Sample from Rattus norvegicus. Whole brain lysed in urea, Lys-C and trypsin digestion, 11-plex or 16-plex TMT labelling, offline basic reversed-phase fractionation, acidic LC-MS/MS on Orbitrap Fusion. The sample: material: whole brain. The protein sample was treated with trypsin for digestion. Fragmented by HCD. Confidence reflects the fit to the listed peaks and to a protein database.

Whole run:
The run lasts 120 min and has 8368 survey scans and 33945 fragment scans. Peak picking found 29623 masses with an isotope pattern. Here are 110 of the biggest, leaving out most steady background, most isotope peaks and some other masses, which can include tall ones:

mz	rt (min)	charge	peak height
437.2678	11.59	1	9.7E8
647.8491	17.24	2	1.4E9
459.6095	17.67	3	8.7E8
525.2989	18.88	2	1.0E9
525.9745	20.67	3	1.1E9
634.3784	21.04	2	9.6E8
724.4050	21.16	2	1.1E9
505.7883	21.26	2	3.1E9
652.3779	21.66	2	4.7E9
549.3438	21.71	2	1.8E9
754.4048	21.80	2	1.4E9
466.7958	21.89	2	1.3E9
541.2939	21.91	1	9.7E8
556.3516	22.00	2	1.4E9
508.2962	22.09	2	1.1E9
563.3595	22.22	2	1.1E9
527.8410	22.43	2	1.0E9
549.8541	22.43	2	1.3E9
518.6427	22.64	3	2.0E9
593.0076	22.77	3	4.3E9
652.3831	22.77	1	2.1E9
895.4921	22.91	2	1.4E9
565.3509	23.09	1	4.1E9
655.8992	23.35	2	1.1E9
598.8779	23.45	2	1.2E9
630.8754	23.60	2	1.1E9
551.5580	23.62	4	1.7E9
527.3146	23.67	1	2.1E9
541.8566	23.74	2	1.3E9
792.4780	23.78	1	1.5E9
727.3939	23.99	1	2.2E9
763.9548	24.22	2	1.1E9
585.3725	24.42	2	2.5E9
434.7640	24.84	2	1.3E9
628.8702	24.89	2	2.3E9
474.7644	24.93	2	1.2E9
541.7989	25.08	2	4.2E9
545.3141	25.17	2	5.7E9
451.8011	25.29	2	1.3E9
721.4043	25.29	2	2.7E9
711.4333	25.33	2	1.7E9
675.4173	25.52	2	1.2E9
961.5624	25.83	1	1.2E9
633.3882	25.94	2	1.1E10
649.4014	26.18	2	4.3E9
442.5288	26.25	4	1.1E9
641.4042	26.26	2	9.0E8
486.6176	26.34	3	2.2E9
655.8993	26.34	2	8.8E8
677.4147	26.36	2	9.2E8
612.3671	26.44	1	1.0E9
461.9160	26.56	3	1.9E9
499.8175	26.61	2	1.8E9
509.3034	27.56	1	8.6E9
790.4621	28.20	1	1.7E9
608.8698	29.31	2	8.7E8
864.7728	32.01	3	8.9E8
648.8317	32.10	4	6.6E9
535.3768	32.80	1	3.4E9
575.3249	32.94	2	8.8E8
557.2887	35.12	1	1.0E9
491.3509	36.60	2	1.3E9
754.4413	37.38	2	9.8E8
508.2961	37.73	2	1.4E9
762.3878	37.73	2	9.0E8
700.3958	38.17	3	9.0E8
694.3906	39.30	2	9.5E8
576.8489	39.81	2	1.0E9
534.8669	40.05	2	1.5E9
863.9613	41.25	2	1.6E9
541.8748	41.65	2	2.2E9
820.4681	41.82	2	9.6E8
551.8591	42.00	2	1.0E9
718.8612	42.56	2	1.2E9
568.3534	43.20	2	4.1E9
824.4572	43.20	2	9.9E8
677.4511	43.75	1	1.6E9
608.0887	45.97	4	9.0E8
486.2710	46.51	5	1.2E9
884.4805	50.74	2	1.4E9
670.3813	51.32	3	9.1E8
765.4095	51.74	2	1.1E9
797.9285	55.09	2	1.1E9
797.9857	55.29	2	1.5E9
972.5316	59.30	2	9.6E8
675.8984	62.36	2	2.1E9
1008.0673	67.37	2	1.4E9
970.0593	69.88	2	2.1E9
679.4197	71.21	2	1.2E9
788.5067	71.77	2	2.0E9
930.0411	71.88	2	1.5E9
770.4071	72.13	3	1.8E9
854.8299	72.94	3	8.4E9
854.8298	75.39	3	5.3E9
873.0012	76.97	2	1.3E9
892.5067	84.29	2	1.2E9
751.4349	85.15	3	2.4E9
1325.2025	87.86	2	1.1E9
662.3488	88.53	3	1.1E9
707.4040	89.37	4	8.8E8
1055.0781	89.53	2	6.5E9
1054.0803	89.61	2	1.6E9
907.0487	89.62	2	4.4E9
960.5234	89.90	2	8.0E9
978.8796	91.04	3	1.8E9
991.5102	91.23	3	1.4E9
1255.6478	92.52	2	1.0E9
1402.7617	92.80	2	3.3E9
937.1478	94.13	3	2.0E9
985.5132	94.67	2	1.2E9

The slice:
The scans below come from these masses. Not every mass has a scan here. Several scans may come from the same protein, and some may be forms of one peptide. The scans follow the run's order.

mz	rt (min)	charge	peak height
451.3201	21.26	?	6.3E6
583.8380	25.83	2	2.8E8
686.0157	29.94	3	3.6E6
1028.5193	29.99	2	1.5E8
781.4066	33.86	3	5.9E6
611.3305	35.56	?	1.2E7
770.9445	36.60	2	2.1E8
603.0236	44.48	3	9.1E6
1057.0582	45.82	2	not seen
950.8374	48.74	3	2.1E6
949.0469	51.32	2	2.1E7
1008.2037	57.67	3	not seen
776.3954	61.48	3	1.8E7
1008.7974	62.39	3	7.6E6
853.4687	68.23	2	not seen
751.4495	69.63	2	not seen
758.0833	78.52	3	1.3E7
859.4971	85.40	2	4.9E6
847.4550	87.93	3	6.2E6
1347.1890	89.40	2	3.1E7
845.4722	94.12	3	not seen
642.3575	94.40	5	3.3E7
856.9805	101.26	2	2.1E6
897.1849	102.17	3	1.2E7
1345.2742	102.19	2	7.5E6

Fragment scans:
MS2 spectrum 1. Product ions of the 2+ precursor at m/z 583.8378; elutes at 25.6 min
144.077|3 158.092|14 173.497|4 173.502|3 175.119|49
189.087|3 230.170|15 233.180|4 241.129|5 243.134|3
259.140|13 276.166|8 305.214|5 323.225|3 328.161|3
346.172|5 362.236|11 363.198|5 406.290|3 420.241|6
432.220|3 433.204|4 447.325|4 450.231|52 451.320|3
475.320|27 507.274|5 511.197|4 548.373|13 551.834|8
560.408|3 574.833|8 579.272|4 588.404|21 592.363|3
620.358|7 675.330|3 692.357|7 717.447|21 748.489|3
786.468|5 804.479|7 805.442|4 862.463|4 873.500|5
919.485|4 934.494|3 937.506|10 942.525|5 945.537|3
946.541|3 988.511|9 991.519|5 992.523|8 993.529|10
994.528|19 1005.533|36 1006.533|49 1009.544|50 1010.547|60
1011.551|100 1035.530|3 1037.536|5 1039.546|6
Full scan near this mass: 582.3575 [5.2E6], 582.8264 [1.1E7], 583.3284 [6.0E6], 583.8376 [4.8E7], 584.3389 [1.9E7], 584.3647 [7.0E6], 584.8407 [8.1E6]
Peak assignments:
m/z 158.092: y1-NH3+
m/z 175.119: y1+
m/z 259.140: y2-NH3+
m/z 276.166: y2+
m/z 305.214: cleaved tag
m/z 346.172: y3-NH3+
m/z 362.236: b1+
m/z 363.198: y3+
m/z 432.220: y4-H2O+
m/z 433.204: y4-NH3+
m/z 447.325: a2+
m/z 450.231: y4+
m/z 475.320: b2+
m/z 560.408: a3+
m/z 574.833: p-H2O++
m/z 579.272: y5+
m/z 588.404: b3+
m/z 675.330: y6-NH3+
m/z 692.357: y6+
m/z 717.447: b4+
m/z 786.468: b5-H2O+
m/z 804.479: b5+
m/z 805.442: y7+
m/z 873.500: b6-H2O+
Top hit: (+304.21)-GLLESSTR [secure, 99%]

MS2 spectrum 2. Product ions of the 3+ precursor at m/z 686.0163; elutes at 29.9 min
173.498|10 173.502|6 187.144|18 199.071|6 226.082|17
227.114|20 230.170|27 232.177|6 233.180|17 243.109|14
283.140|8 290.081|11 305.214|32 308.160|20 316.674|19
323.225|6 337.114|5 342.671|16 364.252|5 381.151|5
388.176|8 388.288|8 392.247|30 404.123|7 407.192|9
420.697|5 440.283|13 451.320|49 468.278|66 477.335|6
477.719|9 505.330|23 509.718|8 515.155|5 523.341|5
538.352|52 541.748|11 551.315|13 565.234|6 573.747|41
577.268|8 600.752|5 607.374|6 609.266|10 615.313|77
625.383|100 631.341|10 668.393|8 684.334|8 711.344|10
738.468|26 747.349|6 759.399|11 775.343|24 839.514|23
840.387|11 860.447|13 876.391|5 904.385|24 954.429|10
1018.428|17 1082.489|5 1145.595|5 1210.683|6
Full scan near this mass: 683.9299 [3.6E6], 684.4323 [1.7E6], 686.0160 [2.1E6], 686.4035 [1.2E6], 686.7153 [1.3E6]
Peak assignments:
m/z 243.109: internal NQ
m/z 290.081: internal C(+57.02)E
m/z 305.214: cleaved tag
m/z 404.123: internal C(+57.02)EN
m/z 440.283: a1+
m/z 451.320: y1+
m/z 468.278: b1+
m/z 538.352: y2+
m/z 551.315: b2-CH4SO+
m/z 607.374: y3-H2O+
m/z 615.313: b2+
m/z 625.383: y3+
m/z 711.344: b3-CH4SO+
m/z 738.468: y4+
m/z 747.349: a3+
m/z 775.343: b3+
m/z 839.514: y5+
m/z 840.387: b4-CH4SO+
m/z 876.391: a4+
m/z 904.385: b4+
m/z 954.429: b5-CH4SO+
m/z 1018.428: b5+
m/z 1082.489: b6-CH4SO+
Top hit: (+304.21)-YM(+15.99)C(+57.02)ENQATISSK(+304.21) [secure, 99%]

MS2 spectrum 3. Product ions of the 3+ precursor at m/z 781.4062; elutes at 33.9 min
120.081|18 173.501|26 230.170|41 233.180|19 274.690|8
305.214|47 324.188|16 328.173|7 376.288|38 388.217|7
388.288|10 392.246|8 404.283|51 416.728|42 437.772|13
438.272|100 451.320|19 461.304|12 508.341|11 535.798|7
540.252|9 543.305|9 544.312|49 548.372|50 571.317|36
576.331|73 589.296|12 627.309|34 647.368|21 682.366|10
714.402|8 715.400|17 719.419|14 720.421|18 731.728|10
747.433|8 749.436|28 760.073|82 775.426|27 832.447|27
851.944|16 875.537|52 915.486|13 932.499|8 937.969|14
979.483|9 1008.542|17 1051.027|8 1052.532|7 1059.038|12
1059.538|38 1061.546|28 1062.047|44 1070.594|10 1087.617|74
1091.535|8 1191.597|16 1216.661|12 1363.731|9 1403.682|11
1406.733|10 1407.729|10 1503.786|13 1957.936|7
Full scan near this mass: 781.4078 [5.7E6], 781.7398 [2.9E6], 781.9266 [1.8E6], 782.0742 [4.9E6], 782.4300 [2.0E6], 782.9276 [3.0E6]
Peak assignments:
m/z 120.081: imm F
m/z 274.690: y2++
m/z 305.214: cleaved tag
m/z 328.173: internal GGGR
m/z 376.288: a1+
m/z 404.283: b1+
m/z 438.272: y6++
m/z 451.320: y1+
m/z 461.304: b2+
m/z 535.798: y8-NH3++
m/z 540.252: internal PDGGGR
m/z 544.312: y8++
m/z 548.372: y2+
m/z 576.331: b3+
m/z 647.368: b4+
m/z 682.366: y10++
m/z 747.433: a5+
m/z 760.073: p-CH4SO+++
m/z 775.426: b5+
m/z 832.447: b6+
m/z 875.537: y6+
m/z 915.486: b7-CH4SO+
m/z 979.483: b7+
m/z 1070.594: y8-NH3+
m/z 1087.617: y8+
m/z 1191.597: b9-CH4SO+
m/z 1216.661: y9+
m/z 1363.731: y10+
m/z 1403.682: b11-CH4SO+
m/z 1503.786: y12-CH4SO+
Top hit: (+304.21)-VGDAQGM(+15.99)FEPDGGGRPK(+304.21) [secure, 99%]

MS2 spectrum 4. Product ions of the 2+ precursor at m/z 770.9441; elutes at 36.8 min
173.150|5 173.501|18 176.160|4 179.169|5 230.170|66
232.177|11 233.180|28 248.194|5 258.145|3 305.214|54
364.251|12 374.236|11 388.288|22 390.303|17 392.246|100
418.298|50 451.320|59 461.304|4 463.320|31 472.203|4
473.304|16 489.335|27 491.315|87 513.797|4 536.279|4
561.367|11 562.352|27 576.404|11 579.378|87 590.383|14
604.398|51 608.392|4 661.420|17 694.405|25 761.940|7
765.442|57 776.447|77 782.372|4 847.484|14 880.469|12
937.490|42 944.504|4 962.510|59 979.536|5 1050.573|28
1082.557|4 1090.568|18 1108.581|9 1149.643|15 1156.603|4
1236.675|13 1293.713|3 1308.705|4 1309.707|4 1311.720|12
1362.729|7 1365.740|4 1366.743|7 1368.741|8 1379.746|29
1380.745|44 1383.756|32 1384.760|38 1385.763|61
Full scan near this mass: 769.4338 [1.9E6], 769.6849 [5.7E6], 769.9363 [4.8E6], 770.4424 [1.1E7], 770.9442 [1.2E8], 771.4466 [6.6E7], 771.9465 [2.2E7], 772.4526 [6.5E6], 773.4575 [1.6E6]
Peak assignments:
m/z 305.214: cleaved tag
m/z 364.251: a1+
m/z 392.246: b1+
m/z 451.320: y1+
m/z 463.320: a2+
m/z 473.304: b2-H2O+
m/z 491.315: b2+
m/z 561.367: y2-H2O+
m/z 562.352: y2-NH3+
m/z 576.404: a3+
m/z 579.378: y2+
m/z 604.398: b3+
m/z 661.420: b4+
m/z 694.405: y3+
m/z 761.940: p-H2O++
m/z 765.442: y4+
m/z 776.447: b5+
m/z 847.484: b6+
m/z 880.469: y5+
m/z 937.490: y6+
m/z 944.504: b7-H2O+
m/z 962.510: b7+
m/z 1050.573: y7+
m/z 1090.568: b8+
m/z 1149.643: y8+
Top hit: (+304.21)-SVLGDADQK(+304.21) [secure, 99%]

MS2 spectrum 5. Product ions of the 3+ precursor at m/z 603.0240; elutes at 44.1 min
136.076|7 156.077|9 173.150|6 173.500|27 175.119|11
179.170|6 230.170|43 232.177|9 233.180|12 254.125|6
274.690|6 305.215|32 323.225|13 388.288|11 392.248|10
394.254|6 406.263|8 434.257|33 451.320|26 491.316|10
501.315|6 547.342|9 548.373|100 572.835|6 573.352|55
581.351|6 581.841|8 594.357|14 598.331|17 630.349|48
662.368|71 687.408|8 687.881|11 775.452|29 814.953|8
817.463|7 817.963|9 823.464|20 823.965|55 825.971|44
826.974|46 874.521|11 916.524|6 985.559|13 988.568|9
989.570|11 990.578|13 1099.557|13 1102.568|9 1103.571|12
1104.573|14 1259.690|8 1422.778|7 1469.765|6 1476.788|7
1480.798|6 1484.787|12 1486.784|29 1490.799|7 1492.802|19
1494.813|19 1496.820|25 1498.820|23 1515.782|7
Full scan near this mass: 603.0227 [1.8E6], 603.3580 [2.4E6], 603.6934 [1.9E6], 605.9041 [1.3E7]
Peak assignments:
m/z 274.690: y2++
m/z 305.215: cleaved tag
m/z 406.263: a1+
m/z 434.257: b1+
m/z 451.320: y1+
m/z 547.342: b2+
m/z 548.373: y2+
m/z 572.835: b7++
m/z 573.352: y7++
m/z 630.349: b8++
m/z 662.368: b3+
m/z 687.408: y9++
m/z 775.452: b4+
m/z 874.521: b5+
m/z 916.524: y5-NH3+
m/z 988.568: b6+
m/z 989.570: b6+ iso1
m/z 990.578: b6+ iso2
m/z 1259.690: b8+
Top hit: (+304.21)-EIDLVNRDPK(+304.21) [secure, 99%]

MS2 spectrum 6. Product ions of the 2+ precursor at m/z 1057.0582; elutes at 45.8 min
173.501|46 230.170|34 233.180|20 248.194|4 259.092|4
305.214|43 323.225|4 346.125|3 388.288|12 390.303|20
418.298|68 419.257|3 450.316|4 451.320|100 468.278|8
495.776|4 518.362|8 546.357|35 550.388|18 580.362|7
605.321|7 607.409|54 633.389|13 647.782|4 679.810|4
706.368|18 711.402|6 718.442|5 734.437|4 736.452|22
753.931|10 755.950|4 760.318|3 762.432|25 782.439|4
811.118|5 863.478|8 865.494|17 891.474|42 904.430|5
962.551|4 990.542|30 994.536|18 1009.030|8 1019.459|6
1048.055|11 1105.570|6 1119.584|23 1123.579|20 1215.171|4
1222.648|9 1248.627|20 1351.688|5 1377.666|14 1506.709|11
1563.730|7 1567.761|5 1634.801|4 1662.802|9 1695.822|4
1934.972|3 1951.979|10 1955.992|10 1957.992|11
Peak assignments:
m/z 259.092: internal EE
m/z 305.214: cleaved tag
m/z 346.125: internal SEE
m/z 390.303: a1+
m/z 418.298: b1+
m/z 451.320: y1+
m/z 518.362: a2+
m/z 546.357: b2+
m/z 550.388: y2+
m/z 607.409: y3+
m/z 633.389: b3+
m/z 718.442: y4-H2O+
m/z 734.437: a4+
m/z 736.452: y4+
m/z 762.432: b4+
m/z 863.478: a5+
m/z 865.494: y5+
m/z 891.474: b5+
m/z 962.551: a6+
m/z 990.542: b6+
m/z 994.536: y6+
m/z 1048.055: p-H2O++
m/z 1105.570: y7-H2O+
m/z 1119.584: b7+
m/z 1123.579: y7+
m/z 1222.648: y8+
m/z 1248.627: b8+
m/z 1351.688: y9+
m/z 1377.666: b9+
m/z 1506.709: b10+
m/z 1563.730: b11+
m/z 1567.761: y11+
m/z 1634.801: a12+
m/z 1662.802: b12+
m/z 1695.822: y12+
Top hit: (+304.21)-LQSEEVEEEEGVK(+304.21) [secure, 99%]

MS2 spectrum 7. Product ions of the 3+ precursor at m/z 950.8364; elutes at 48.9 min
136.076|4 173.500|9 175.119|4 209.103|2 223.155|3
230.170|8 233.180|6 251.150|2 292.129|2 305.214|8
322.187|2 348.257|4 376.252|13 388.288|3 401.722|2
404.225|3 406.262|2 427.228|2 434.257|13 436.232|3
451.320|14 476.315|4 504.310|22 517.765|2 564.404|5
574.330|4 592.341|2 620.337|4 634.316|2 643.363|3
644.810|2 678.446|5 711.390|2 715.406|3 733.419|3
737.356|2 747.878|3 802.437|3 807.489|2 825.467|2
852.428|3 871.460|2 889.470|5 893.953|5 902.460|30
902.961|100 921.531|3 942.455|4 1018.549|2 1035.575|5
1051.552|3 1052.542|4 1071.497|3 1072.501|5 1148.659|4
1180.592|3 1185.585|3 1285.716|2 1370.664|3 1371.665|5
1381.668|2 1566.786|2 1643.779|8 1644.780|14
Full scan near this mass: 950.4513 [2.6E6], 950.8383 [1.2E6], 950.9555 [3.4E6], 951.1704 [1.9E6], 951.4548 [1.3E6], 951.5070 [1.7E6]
Peak assignments:
m/z 136.076: imm Y
m/z 305.214: cleaved tag
m/z 322.187: internal IAH
m/z 348.257: a1+
m/z 376.252: b1+
m/z 436.232: internal NIAH
m/z 451.320: y1+
m/z 476.315: a2+
m/z 504.310: b2+
m/z 564.404: y2+
m/z 643.363: y8++
m/z 678.446: y3+
m/z 715.406: b4+
m/z 802.437: b5+
m/z 807.489: y4+
m/z 871.460: b6-H2O+
m/z 889.470: b6+
m/z 921.531: y5+
m/z 1018.549: y6-NH3+
m/z 1035.575: y6+
m/z 1052.542: b7+
m/z 1148.659: y7+
m/z 1180.592: b8+
m/z 1285.716: y8+
m/z 1381.668: b10+
Top hit: (+304.21)-AQPNSSYQSNIAHLNNENLK(+304.21) [secure, 99%]

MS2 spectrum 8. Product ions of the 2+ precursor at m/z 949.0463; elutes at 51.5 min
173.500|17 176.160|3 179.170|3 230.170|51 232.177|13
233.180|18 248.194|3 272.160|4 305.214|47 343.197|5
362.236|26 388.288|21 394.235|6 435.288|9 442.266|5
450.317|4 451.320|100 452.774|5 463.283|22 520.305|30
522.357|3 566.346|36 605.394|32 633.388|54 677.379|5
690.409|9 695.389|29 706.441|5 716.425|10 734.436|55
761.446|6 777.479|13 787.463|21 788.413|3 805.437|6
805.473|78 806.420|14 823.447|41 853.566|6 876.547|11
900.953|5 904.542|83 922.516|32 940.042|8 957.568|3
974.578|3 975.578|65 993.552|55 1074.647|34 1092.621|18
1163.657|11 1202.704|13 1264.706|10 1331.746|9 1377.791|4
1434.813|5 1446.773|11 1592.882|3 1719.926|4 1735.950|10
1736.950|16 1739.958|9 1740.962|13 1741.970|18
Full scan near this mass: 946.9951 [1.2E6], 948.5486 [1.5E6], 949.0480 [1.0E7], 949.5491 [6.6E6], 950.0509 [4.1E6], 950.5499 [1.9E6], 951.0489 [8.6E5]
Peak assignments:
m/z 272.160: internal TGL
m/z 305.214: cleaved tag
m/z 343.197: internal GLTA
m/z 362.236: b1+
m/z 435.288: a2+
m/z 451.320: y1+
m/z 463.283: b2+
m/z 520.305: b3+
m/z 566.346: y2+
m/z 605.394: a4+
m/z 633.388: b4+
m/z 677.379: y3-H2O+
m/z 695.389: y3+
m/z 706.441: a5+
m/z 716.425: b5-H2O+
m/z 734.436: b5+
m/z 777.479: a6+
m/z 787.463: b6-H2O+
m/z 805.437: y4-H2O+
m/z 805.473: b6+
m/z 806.420: y4-NH3+
m/z 823.447: y4+
m/z 876.547: a7+
m/z 904.542: b7+
m/z 922.516: y5+
m/z 940.042: p-H2O++
m/z 957.568: b8-H2O+
m/z 975.578: b8+
m/z 993.552: y6+
m/z 1074.647: b9+
m/z 1092.621: y7+
m/z 1163.657: y8+
m/z 1202.704: b10+
m/z 1264.706: y9+
m/z 1331.746: b11+
m/z 1377.791: y10+
m/z 1434.813: y11+
m/z 1446.773: b12+
Top hit: (+304.21)-GTGLTAVAVQEDK(+304.21) [secure, 99%]

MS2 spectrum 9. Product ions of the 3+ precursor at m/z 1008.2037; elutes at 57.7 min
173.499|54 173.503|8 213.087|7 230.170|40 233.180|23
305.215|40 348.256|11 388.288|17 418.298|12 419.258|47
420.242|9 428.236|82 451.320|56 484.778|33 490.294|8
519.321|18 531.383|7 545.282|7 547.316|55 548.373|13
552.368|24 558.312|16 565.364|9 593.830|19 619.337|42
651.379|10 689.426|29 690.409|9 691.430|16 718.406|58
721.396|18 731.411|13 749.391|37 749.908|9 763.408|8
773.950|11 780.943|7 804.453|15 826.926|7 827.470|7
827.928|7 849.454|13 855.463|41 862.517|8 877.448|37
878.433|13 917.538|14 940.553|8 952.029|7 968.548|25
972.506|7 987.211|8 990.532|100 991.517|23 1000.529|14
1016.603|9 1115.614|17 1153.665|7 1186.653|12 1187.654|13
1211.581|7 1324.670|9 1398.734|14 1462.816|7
Peak assignments:
m/z 213.087: internal PD
m/z 305.215: cleaved tag
m/z 419.258: b2+
m/z 428.236: b6++
m/z 451.320: y1+
m/z 484.778: b7++
m/z 490.294: b3+
m/z 552.368: y2+
m/z 558.312: b8++
m/z 593.830: b9++
m/z 619.337: b4+
m/z 689.426: y3+
m/z 690.409: a5+
m/z 718.406: b5+
m/z 731.411: y10-CH4SO++
m/z 763.408: y10++
m/z 804.453: y4+
m/z 827.470: a6+
m/z 855.463: b6+
m/z 917.538: y5+
m/z 940.553: a7+
m/z 968.548: b7+
m/z 1016.603: y6+
m/z 1115.614: b8+
m/z 1153.665: y7+
m/z 1186.653: b9+
m/z 1187.654: b9+ iso1
m/z 1398.734: b11+
Top hit: (+304.21)-GGAEVHIFAPDVPQM(+15.99)HVIDHTK(+304.21) [secure, 99%]

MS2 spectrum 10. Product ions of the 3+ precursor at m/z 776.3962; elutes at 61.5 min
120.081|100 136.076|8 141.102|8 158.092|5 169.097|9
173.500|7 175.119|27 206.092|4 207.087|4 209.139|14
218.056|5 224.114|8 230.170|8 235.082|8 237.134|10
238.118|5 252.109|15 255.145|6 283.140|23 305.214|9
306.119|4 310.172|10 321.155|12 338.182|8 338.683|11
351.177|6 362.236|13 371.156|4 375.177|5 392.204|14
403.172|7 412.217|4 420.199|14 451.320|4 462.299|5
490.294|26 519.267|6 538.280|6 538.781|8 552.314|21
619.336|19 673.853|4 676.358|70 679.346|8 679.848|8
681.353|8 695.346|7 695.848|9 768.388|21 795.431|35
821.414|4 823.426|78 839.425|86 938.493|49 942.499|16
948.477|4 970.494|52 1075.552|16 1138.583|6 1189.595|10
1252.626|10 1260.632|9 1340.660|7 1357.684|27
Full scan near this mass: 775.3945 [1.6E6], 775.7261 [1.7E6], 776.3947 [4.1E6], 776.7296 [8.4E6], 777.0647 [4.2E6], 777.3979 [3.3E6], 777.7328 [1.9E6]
Peak assignments:
m/z 120.081: imm F
m/z 136.076: imm Y
m/z 141.102: internal PA-CO
m/z 158.092: y1-NH3+
m/z 169.097: internal PA
m/z 175.119: y1+
m/z 209.139: internal HV-CO
m/z 224.114: internal NH-CO
m/z 237.134: internal HV
m/z 252.109: internal NH
m/z 283.140: internal PAN
m/z 305.214: cleaved tag
m/z 321.155: y2-NH3+
m/z 338.182: y2+
m/z 351.177: internal NHV
m/z 362.236: b1+
m/z 420.199: internal PANH
m/z 462.299: a2+
m/z 490.294: b2+
m/z 519.267: internal PANHV
m/z 538.280: y9++
m/z 538.781: y9++ iso1
m/z 552.314: y4+
m/z 619.336: b3+
m/z 676.358: b4+
m/z 679.346: y12++
m/z 679.848: y12++ iso1
m/z 681.353: y5+
m/z 695.346: b10++
m/z 695.848: b10++ iso1
m/z 768.388: y6+
m/z 795.431: a5+
m/z 821.414: y7-H2O+
m/z 823.426: b5+
m/z 839.425: y7+
m/z 938.493: y8+
m/z 942.499: a6+
m/z 970.494: b6+
m/z 1075.552: y9+
m/z 1138.583: b8+
m/z 1189.595: y10+
m/z 1252.626: b9+
m/z 1260.632: y11+
m/z 1340.660: y12-NH3+
m/z 1357.684: y12+
Top hit: (+304.21)-GQEGFFPANHVASETLYR [secure, 99%]

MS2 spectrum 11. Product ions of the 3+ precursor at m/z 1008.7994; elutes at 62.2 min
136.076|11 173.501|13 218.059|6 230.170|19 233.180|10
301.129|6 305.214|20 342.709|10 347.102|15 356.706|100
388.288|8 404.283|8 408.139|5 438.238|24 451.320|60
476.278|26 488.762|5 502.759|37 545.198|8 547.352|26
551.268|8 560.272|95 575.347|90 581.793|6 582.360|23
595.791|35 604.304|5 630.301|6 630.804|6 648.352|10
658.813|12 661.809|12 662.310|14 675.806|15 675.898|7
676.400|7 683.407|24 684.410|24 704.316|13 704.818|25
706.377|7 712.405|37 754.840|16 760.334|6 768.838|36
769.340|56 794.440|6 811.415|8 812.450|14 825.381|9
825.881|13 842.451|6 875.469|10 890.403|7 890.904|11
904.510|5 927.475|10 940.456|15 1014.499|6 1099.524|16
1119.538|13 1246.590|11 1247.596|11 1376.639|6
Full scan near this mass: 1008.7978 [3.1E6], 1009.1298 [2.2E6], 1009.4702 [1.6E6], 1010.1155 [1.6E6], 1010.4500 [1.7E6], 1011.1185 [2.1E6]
Peak assignments:
m/z 136.076: imm Y
m/z 218.059: internal C(+57.02)G
m/z 301.129: internal HY
m/z 305.214: cleaved tag
m/z 347.102: internal DAC(+57.02)
m/z 356.706: b5++
m/z 408.139: internal YED
m/z 438.238: b6++
m/z 451.320: y1+
m/z 476.278: b3+
m/z 502.759: b7++
m/z 545.198: internal HYED
m/z 547.352: a4+
m/z 551.268: b8-H2O++
m/z 560.272: b8++
m/z 575.347: b4+
m/z 582.360: y2+
m/z 595.791: b9++
m/z 675.806: b10++
m/z 683.407: y3+
m/z 684.410: a5+
m/z 704.316: b11++
m/z 712.405: b5+
m/z 768.838: b12++
m/z 769.340: b12++ iso1
m/z 794.440: y4-H2O+
m/z 812.450: y4+
m/z 825.381: b13++
m/z 825.881: b13++ iso1
m/z 875.469: b6+
m/z 927.475: y5+
m/z 1099.524: y7+
m/z 1119.538: b8+
m/z 1246.590: y8+
m/z 1247.596: y8+ iso1
Top hit: (+304.21)-GGGVHYEDAC(+57.02)GELEFGDDETMK(+304.21) [secure, 99%]

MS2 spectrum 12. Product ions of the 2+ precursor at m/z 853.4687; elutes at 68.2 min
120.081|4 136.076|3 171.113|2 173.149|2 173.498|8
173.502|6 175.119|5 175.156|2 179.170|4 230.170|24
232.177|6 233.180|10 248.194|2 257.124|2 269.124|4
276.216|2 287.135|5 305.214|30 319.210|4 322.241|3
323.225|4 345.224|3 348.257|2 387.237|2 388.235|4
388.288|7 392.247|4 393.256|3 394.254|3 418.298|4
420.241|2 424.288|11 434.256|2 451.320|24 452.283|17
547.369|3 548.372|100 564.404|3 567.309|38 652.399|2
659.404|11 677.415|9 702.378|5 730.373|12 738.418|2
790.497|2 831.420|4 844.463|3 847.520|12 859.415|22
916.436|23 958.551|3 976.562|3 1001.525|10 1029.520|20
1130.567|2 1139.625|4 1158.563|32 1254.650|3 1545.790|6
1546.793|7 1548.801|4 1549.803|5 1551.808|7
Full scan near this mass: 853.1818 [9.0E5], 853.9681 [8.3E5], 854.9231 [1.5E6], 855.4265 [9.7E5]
Peak assignments:
m/z 120.081: imm F
m/z 136.076: imm Y
m/z 171.113: internal GL
m/z 305.214: cleaved tag
m/z 387.237: y4-NH3++
m/z 424.288: a1+
m/z 451.320: y1+
m/z 452.283: b1+
m/z 548.372: y2+
m/z 567.309: b2+
m/z 659.404: y3-H2O+
m/z 677.415: y3+
m/z 702.378: a3+
m/z 730.373: b3+
m/z 790.497: y4+
m/z 831.420: a4+
m/z 844.463: p-H2O++
m/z 847.520: y5+
m/z 859.415: b4+
m/z 916.436: b5+
m/z 958.551: y6-H2O+
m/z 976.562: y6+
m/z 1001.525: a6+
m/z 1029.520: b6+
m/z 1130.567: a7+
m/z 1139.625: y7+
m/z 1158.563: b7+
m/z 1254.650: y8+
Top hit: (+304.21)-FDYEGLEPK(+304.21) [secure, 99%]

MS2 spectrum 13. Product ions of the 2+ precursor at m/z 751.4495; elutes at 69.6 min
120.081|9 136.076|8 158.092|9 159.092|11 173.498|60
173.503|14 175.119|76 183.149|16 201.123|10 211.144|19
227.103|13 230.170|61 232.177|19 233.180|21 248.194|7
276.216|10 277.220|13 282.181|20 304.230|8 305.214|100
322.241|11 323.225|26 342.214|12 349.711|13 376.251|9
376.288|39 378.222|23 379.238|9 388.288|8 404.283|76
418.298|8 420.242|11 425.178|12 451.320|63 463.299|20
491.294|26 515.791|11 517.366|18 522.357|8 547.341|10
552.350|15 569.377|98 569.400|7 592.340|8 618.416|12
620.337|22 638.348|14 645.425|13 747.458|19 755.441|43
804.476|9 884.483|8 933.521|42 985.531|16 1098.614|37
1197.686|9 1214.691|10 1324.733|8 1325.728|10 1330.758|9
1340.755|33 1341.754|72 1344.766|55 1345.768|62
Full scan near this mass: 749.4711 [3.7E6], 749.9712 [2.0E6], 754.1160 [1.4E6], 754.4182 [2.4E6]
Peak assignments:
m/z 158.092: y1-NH3+
m/z 175.119: y1+
m/z 282.181: internal PLA
m/z 305.214: cleaved tag
m/z 342.214: y3-NH3+
m/z 349.711: y6++
m/z 376.288: a1+
m/z 378.222: y7++
m/z 404.283: b1+
m/z 517.366: b2+
m/z 552.350: y5-NH3+
m/z 569.377: y5+
m/z 618.416: b3+
m/z 747.458: b4+
m/z 755.441: y7+
m/z 804.476: b5+
m/z 884.483: y8+
m/z 933.521: b6+
m/z 985.531: y9+
m/z 1098.614: y10+
m/z 1214.691: b9+
Top hit: (+304.21)-VLTEGEPLALR [secure, 99%]

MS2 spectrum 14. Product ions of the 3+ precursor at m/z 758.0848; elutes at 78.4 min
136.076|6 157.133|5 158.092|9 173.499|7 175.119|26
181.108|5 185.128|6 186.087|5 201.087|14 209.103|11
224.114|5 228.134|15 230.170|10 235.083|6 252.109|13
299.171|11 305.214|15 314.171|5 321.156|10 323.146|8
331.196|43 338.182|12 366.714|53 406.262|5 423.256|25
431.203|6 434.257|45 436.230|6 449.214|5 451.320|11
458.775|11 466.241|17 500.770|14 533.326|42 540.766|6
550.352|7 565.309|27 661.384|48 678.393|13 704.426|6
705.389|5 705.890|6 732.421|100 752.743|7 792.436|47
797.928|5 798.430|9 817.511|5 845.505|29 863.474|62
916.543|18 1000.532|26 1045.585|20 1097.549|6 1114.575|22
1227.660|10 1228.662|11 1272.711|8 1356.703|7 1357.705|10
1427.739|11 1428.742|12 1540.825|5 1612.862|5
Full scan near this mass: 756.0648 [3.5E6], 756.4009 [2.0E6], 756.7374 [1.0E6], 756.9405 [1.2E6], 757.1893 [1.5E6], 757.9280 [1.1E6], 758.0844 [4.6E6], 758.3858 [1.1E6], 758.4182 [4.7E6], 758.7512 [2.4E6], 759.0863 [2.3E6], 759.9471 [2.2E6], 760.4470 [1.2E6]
Peak assignments:
m/z 136.076: imm Y
m/z 157.133: internal AL-CO
m/z 158.092: y1-NH3+
m/z 175.119: y1+
m/z 181.108: internal HA-CO
m/z 185.128: internal AL
m/z 186.087: internal AN
m/z 201.087: internal AE
m/z 209.103: internal HA
m/z 224.114: internal NH-CO
m/z 228.134: internal VQ
m/z 252.109: internal NH
m/z 299.171: internal VQA
m/z 305.214: cleaved tag
m/z 314.171: internal LAE
m/z 321.156: y2-NH3+
m/z 323.146: internal NHA
m/z 338.182: y2+
m/z 406.262: a1+
m/z 434.257: b1+
m/z 436.230: internal LNHA
m/z 449.214: y3-NH3+
m/z 466.241: y3+
m/z 500.770: y8++
m/z 533.326: b2+
m/z 565.309: y4+
m/z 661.384: b3+
m/z 678.393: y5+
m/z 704.426: a4+
m/z 705.389: b10++
m/z 705.890: b10++ iso1
m/z 732.421: b4+
m/z 792.436: y6+
m/z 797.928: b12++
m/z 798.430: b12++ iso1
m/z 817.511: a5+
m/z 845.505: b5+
m/z 863.474: y7+
m/z 916.543: b6+
m/z 1000.532: y8+
m/z 1045.585: b7+
m/z 1097.549: y9-NH3+
m/z 1114.575: y9+
m/z 1227.660: y10+
m/z 1228.662: y10+ iso1
m/z 1272.711: b9+
m/z 1356.703: y11+
m/z 1357.705: y11+ iso1
m/z 1427.739: y12+
m/z 1428.742: y12+ iso1
m/z 1540.825: y13+
Top hit: (+304.21)-EVQALAELNHANIVQYR [secure, 99%]

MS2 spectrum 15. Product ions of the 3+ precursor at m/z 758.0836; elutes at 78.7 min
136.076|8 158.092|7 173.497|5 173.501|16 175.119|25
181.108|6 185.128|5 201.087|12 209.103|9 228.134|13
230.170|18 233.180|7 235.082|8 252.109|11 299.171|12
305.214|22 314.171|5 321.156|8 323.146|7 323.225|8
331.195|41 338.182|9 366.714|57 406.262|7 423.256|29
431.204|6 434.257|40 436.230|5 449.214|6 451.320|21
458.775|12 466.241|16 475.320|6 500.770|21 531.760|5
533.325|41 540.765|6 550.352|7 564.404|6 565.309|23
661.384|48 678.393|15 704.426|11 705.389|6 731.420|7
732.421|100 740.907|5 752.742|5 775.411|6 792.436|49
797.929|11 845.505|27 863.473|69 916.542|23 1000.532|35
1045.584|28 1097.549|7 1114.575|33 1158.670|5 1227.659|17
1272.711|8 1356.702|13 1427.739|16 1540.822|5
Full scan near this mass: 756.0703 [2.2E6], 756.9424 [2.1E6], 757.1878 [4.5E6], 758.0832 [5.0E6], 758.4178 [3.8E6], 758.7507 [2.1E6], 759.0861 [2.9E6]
Same precursor as scan 14 and at about the same time. Recurring here: that scan's y7+, y8+, y8++, y9+, y10+, y11+, y12+ and y13+.
Peak assignments:
m/z 136.076: imm Y
m/z 158.092: y1-NH3+
m/z 175.119: y1+
m/z 181.108: internal HA-CO
m/z 185.128: internal AL
m/z 201.087: internal AE
m/z 209.103: internal HA
m/z 228.134: internal VQ
m/z 252.109: internal NH
m/z 299.171: internal VQA
m/z 305.214: cleaved tag
m/z 314.171: internal LAE
m/z 321.156: y2-NH3+
m/z 323.146: internal NHA
m/z 338.182: y2+
m/z 406.262: a1+
m/z 434.257: b1+
m/z 436.230: internal LNHA
m/z 449.214: y3-NH3+
m/z 466.241: y3+
m/z 500.770: y8++
m/z 533.325: b2+
m/z 565.309: y4+
m/z 661.384: b3+
m/z 678.393: y5+
m/z 704.426: a4+
m/z 705.389: b10++
m/z 732.421: b4+
m/z 740.907: b11++
m/z 775.411: y6-NH3+
m/z 792.436: y6+
m/z 797.929: b12++
m/z 845.505: b5+
m/z 863.473: y7+
m/z 916.542: b6+
m/z 1000.532: y8+
m/z 1045.584: b7+
m/z 1097.549: y9-NH3+
m/z 1114.575: y9+
m/z 1158.670: b8+
m/z 1227.659: y10+
m/z 1272.711: b9+
m/z 1356.702: y11+
m/z 1427.739: y12+
m/z 1540.822: y13+
Top hit: (+304.21)-EVQALAELNHANIVQYR [secure, 99%]

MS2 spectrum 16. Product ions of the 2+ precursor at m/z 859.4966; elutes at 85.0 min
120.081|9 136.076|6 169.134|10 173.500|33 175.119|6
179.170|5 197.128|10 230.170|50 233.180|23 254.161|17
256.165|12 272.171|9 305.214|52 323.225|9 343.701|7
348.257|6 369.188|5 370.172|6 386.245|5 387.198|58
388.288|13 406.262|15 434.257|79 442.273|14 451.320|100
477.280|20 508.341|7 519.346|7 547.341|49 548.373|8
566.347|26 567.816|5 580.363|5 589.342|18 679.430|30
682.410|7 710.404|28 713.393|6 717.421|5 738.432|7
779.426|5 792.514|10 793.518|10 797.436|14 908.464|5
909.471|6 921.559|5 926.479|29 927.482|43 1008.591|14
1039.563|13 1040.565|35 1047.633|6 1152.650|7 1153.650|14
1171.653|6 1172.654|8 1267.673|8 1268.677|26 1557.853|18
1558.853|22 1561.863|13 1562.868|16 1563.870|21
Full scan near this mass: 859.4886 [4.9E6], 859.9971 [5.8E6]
Peak assignments:
m/z 136.076: imm Y
m/z 305.214: cleaved tag
m/z 406.262: a1+
m/z 434.257: b1+
m/z 451.320: y1+
m/z 519.346: a2+
m/z 547.341: b2+
m/z 566.347: y2+
m/z 679.430: y3+
m/z 682.410: a3+
m/z 710.404: b3+
m/z 779.426: b4-H2O+
m/z 792.514: y4+
m/z 793.518: y4+ iso1
m/z 797.436: b4+
m/z 908.464: b5-H2O+
m/z 921.559: y5+
m/z 926.479: b5+
m/z 1008.591: y6+
m/z 1039.563: b6+
m/z 1152.650: b7+
m/z 1153.650: y7-H2O+
m/z 1171.653: y7+
m/z 1267.673: b8+
Top hit: (+304.21)-ELYSEILDK(+304.21) [secure, 99%]

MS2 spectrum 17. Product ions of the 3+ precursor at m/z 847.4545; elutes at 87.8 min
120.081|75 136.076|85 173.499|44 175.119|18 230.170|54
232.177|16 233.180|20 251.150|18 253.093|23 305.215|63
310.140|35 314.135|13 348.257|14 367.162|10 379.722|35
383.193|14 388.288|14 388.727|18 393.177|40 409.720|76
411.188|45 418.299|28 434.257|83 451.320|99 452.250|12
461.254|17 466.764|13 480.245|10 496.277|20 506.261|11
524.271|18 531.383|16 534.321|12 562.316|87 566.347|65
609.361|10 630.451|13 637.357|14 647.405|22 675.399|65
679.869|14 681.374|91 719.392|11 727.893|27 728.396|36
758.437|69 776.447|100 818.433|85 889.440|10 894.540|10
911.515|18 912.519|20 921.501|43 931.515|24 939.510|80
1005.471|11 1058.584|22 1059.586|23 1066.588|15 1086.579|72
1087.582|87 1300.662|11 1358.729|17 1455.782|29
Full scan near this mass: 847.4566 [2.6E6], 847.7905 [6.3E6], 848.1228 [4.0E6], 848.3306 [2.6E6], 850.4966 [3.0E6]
Peak assignments:
m/z 120.081: imm F
m/z 136.076: imm Y
m/z 251.150: internal LH
m/z 253.093: internal HD
m/z 305.215: cleaved tag
m/z 310.140: internal PPD
m/z 314.135: internal PDT
m/z 409.720: y4++
m/z 411.188: internal PPDT
m/z 434.257: b1+
m/z 451.320: y1+
m/z 506.261: internal QLTY
m/z 524.271: internal PPDTL
m/z 534.321: a2+
m/z 562.316: b2+
m/z 566.347: y2+
m/z 637.357: internal PPDTLL
m/z 647.405: a3+
m/z 675.399: b3+
m/z 681.374: y3+
m/z 727.893: y10++
m/z 728.396: y10++ iso1
m/z 758.437: b4-H2O+
m/z 776.447: b4+
m/z 818.433: y4+
m/z 911.515: a5+
m/z 912.519: a5+ iso1
m/z 921.501: b5-H2O+
m/z 931.515: y5+
m/z 939.510: b5+
m/z 1058.584: a6+
m/z 1059.586: a6+ iso1
m/z 1086.579: b6+
m/z 1087.582: b6+ iso1
Top hit: (+304.21)-EQLTYFPPDTLLHDDK(+304.21) [secure, 99%]

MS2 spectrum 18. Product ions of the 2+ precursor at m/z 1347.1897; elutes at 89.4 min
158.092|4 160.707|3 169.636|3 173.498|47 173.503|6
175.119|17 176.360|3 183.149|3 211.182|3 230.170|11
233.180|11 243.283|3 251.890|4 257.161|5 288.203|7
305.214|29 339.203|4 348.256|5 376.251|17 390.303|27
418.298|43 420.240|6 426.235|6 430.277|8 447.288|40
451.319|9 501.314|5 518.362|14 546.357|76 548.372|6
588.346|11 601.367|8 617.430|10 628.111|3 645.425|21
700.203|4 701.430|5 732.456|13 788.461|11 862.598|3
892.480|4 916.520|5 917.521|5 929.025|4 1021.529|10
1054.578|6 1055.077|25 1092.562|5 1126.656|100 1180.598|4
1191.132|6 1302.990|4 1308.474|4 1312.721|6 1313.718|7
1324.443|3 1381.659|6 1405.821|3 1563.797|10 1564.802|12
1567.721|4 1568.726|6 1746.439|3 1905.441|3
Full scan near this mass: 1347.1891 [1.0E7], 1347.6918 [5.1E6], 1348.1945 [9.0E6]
Peak assignments:
m/z 158.092: y1-NH3+
m/z 175.119: y1+
m/z 257.161: y2-NH3+
m/z 305.214: cleaved tag
m/z 339.203: internal PLQ
m/z 390.303: a1+
m/z 418.298: b1+
m/z 426.235: internal PLQS
m/z 430.277: y4+
m/z 501.314: y5+
m/z 518.362: a2+
m/z 546.357: b2+
m/z 588.346: y6+
m/z 617.430: a3+
m/z 645.425: b3+
m/z 701.430: y7+
m/z 732.456: b4+
m/z 788.461: y8+
m/z 892.480: b5+
m/z 916.520: y9+
m/z 917.521: y9+ iso1
m/z 1021.529: b6+
m/z 1092.562: b7+
m/z 1126.656: y11+
m/z 1312.721: y13+
m/z 1313.718: y13+ iso1
m/z 1381.659: b10+
m/z 1567.721: b12+
m/z 1568.726: b12+ iso1
Top hit: (+304.21)-LQVSC(+57.02)EASSDADPLQSLSAGVVR [secure, 99%]

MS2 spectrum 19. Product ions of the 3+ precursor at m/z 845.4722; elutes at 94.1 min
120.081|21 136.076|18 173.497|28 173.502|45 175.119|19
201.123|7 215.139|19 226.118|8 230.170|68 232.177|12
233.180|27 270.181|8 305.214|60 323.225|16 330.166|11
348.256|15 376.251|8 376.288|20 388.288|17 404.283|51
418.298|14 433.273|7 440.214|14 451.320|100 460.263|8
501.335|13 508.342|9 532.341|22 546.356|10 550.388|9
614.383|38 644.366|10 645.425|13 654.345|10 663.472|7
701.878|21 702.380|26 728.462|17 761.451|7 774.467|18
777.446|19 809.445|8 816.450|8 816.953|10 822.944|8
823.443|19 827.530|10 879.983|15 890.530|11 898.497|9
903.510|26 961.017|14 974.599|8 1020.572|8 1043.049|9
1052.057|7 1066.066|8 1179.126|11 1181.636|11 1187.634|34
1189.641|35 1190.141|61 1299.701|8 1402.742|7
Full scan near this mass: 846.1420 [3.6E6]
Peak assignments:
m/z 136.076: imm Y
m/z 305.214: cleaved tag
m/z 376.288: a1+
m/z 404.283: b1+
m/z 451.320: y1+
m/z 532.341: b2+
m/z 614.383: y2+
m/z 644.366: b8++
m/z 645.425: b3+
m/z 701.878: b9++
m/z 702.380: b9++ iso1
m/z 774.467: b4+
m/z 777.446: y3+
m/z 816.450: y10++
m/z 816.953: y10++ iso1
m/z 822.944: b11++
m/z 890.530: y4+
m/z 903.510: b5+
m/z 961.017: b13++
m/z 1066.066: y14++
m/z 1402.742: b9+
Top hit: (+304.21)-VQLEELRDDLELYYK(+304.21) [secure, 99%]

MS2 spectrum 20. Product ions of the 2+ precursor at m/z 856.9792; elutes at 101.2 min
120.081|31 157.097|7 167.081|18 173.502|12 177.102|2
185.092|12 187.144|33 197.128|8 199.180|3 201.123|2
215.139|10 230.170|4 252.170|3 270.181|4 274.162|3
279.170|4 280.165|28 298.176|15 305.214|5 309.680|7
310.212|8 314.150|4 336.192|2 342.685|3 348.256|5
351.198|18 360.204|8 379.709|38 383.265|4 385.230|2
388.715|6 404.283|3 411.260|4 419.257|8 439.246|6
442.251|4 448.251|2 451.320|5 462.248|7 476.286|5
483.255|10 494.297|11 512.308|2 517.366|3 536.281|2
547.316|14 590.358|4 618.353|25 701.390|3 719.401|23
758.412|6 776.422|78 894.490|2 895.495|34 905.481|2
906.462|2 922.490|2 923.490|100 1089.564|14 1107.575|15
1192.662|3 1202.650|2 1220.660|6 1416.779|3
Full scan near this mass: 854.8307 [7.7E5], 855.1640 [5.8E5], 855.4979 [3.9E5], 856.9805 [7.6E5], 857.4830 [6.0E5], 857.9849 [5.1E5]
Peak assignments:
m/z 120.081: imm F
m/z 157.097: internal PS-CO
m/z 167.081: internal PS-H2O
m/z 185.092: internal PS
m/z 187.144: internal IT-CO
m/z 197.128: internal IT-H2O
m/z 201.123: internal SL
m/z 215.139: internal IT
m/z 279.170: y2+
m/z 280.165: internal PSL-H2O
m/z 298.176: internal PSL
m/z 305.214: cleaved tag
m/z 411.260: internal PSLI
m/z 419.257: b1+
m/z 512.308: internal PSLIT
m/z 547.316: b2+
m/z 590.358: a3+
m/z 618.353: b3+
m/z 701.390: b4-H2O+
m/z 719.401: b4+
m/z 758.412: b5-H2O+
m/z 776.422: b5+
m/z 895.495: a6+
m/z 905.481: b6-H2O+
m/z 906.462: b6-NH3+
m/z 923.490: b6+
m/z 1089.564: b8-H2O+
m/z 1107.575: b8+
m/z 1192.662: a9+
m/z 1202.650: b9-H2O+
m/z 1220.660: b9+
m/z 1416.779: b11-H2O+
Top hit: (+304.21)-NQATGFPSLITIF [secure, 99%]

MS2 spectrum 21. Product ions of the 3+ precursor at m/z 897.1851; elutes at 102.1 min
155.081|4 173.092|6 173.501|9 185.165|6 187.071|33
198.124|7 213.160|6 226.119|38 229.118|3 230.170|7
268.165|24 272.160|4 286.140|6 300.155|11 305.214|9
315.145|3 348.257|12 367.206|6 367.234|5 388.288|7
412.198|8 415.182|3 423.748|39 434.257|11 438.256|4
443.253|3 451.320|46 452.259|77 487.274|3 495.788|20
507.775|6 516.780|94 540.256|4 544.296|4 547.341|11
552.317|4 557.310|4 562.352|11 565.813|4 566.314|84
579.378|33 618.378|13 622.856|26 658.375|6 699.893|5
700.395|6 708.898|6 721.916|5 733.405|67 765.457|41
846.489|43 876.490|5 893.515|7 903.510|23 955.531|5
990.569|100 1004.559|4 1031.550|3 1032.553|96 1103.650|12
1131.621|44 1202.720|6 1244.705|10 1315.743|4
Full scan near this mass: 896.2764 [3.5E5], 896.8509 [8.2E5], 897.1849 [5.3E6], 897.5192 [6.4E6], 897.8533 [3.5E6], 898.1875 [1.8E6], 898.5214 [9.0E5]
Peak assignments:
m/z 155.081: internal AT-H2O
m/z 173.092: internal AT
m/z 185.165: internal VL-CO
m/z 187.071: internal AD
m/z 198.124: internal PQ-CO
m/z 213.160: internal VL
m/z 226.119: internal PQ
m/z 229.118: internal DL
m/z 272.160: internal TAV
m/z 286.140: internal DLG
m/z 300.155: internal IAD
m/z 305.214: cleaved tag
m/z 315.145: internal QW
m/z 412.198: internal PQW
m/z 415.182: internal DLGE
m/z 434.257: b1+
m/z 451.320: y1+
m/z 487.274: y5-NH3++
m/z 495.788: y5++
m/z 540.256: internal PQWQ
m/z 547.341: b2+
m/z 562.352: y2-NH3+
m/z 579.378: y2+
m/z 618.378: b3+
m/z 733.405: b4+
m/z 765.457: y3+
m/z 846.489: b5+
m/z 876.490: y4-NH3+
m/z 893.515: y4+
m/z 903.510: b6+
m/z 990.569: y5+
m/z 1004.559: a7+
m/z 1032.553: b7+
m/z 1103.650: y6+
m/z 1131.621: b8+
m/z 1202.720: y7+
m/z 1244.705: b9+
m/z 1315.743: b10+
Top hit: (+304.21)-EIADLGEVLATAVIPQWQK(+304.21) [secure, 99%]

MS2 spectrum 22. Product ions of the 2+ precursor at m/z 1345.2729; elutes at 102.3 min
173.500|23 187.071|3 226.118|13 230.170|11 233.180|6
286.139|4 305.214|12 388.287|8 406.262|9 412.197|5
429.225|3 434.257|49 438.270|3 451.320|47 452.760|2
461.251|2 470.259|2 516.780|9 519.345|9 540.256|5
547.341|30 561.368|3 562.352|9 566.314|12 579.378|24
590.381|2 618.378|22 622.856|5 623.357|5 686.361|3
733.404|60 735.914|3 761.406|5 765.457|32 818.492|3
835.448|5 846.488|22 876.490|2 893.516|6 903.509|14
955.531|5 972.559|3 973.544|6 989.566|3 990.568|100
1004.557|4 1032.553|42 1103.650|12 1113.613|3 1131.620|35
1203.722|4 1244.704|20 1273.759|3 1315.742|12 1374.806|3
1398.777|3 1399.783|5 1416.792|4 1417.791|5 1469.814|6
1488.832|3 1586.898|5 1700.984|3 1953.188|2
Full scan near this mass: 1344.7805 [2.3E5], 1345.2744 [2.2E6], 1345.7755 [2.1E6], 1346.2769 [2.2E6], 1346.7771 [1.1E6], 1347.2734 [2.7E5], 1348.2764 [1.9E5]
Same neutral mass as scan 21, at another charge and at about the same time. Shared peaks include scan 21's b9+, b10+, y1+, y2+, y3+, y4+, y5+ and y6+.
Peak assignments:
m/z 187.071: internal AD
m/z 226.118: internal PQ
m/z 286.139: internal DLG
m/z 305.214: cleaved tag
m/z 406.262: a1+
m/z 412.197: internal PQW
m/z 434.257: b1+
m/z 438.270: internal VIPQ
m/z 451.320: y1+
m/z 519.345: a2+
m/z 540.256: internal PQWQ
m/z 547.341: b2+
m/z 561.368: y2-H2O+
m/z 562.352: y2-NH3+
m/z 579.378: y2+
m/z 590.381: a3+
m/z 618.378: b3+
m/z 733.404: b4+
m/z 765.457: y3+
m/z 818.492: a5+
m/z 846.488: b5+
m/z 876.490: y4-NH3+
m/z 893.516: y4+
m/z 903.509: b6+
m/z 973.544: y5-NH3+
m/z 990.568: y5+
m/z 1004.557: a7+
m/z 1032.553: b7+
m/z 1103.650: y6+
m/z 1113.613: b8-H2O+
m/z 1131.620: b8+
m/z 1244.704: b9+
m/z 1273.759: y8+
m/z 1315.742: b10+
m/z 1374.806: y9+
m/z 1398.777: b11-H2O+
m/z 1416.792: b11+
m/z 1417.791: b11+ iso1
m/z 1469.814: b12-H2O+
m/z 1586.898: b13+
Top hit: (+304.21)-EIADLGEVLATAVIPQWQK(+304.21) [secure, 99%]

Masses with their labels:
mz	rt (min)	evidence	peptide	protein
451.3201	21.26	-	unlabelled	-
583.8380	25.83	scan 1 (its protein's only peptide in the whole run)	(+304.21)-GLLESSTR	Tmem163 (rests on one peptide)
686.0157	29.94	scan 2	(+304.21)-YM(+15.99)C(+57.02)ENQATISSK(+304.21)	Alb
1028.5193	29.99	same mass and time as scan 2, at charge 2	(+304.21)-YM(+15.99)C(+57.02)ENQATISSK(+304.21)	Alb
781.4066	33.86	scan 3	(+304.21)-VGDAQGM(+15.99)FEPDGGGRPK(+304.21)	Slc8a2
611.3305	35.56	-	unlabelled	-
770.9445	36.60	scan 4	(+304.21)-SVLGDADQK(+304.21)	Aars1
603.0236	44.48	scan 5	(+304.21)-EIDLVNRDPK(+304.21)	Cav1 (or a close relative)
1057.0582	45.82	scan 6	(+304.21)-LQSEEVEEEEGVK(+304.21)	Camk4
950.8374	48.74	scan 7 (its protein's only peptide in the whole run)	(+304.21)-AQPNSSYQSNIAHLNNENLK(+304.21)	Cdk5r1 (rests on one peptide)
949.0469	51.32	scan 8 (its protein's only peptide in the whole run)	(+304.21)-GTGLTAVAVQEDK(+304.21)	Susd2 (rests on one peptide)
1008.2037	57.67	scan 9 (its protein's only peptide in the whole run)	(+304.21)-GGAEVHIFAPDVPQM(+15.99)HVIDHTK(+304.21)	ES1 protein homolog, mitochondrial (P56571) (rests on one peptide)
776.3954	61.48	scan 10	(+304.21)-GQEGFFPANHVASETLYR	Ahi1
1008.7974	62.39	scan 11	(+304.21)-GGGVHYEDAC(+57.02)GELEFGDDETMK(+304.21)	Slc8a2
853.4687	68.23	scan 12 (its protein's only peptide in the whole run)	(+304.21)-FDYEGLEPK(+304.21)	Pgm5 (rests on one peptide)
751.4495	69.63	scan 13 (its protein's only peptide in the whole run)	(+304.21)-VLTEGEPLALR	Fcgr1a (rests on one peptide)
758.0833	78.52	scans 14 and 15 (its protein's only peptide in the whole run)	(+304.21)-EVQALAELNHANIVQYR	Eif2ak2 (rests on one peptide)
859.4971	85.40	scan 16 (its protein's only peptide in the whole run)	(+304.21)-ELYSEILDK(+304.21)	Mrpl28 (rests on one peptide)
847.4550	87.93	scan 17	(+304.21)-EQLTYFPPDTLLHDDK(+304.21)	Ahi1
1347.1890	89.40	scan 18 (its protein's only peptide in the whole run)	(+304.21)-LQVSC(+57.02)EASSDADPLQSLSAGVVR	Gon7 (rests on one peptide)
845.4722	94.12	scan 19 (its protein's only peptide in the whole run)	(+304.21)-VQLEELRDDLELYYK(+304.21)	Cog2 (rests on one peptide)
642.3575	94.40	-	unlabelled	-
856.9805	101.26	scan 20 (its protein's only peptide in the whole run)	(+304.21)-NQATGFPSLITIF	Ppp3cc (rests on one peptide)
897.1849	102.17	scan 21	(+304.21)-EIADLGEVLATAVIPQWQK(+304.21)	Aars1
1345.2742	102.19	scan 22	(+304.21)-EIADLGEVLATAVIPQWQK(+304.21)	Aars1

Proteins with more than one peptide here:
- Scans 3 and 11: 2 peptides of Sodium/calcium exchanger 2 (Slc8a2, P48768). These scans cover residues 487-503 and 568-589 of its 921 residues.
- Scans 4, 21 and 22: 2 peptides of Alanine--tRNA ligase, cytoplasmic (Aars1, P50475). These scans cover residues 617-625 and 794-812 of its 968 residues.
- Scans 10 and 17: 2 peptides of Jouberin (Ahi1, Q6DTM3). These scans cover residues 67-82 and 948-965 of its 1047 residues.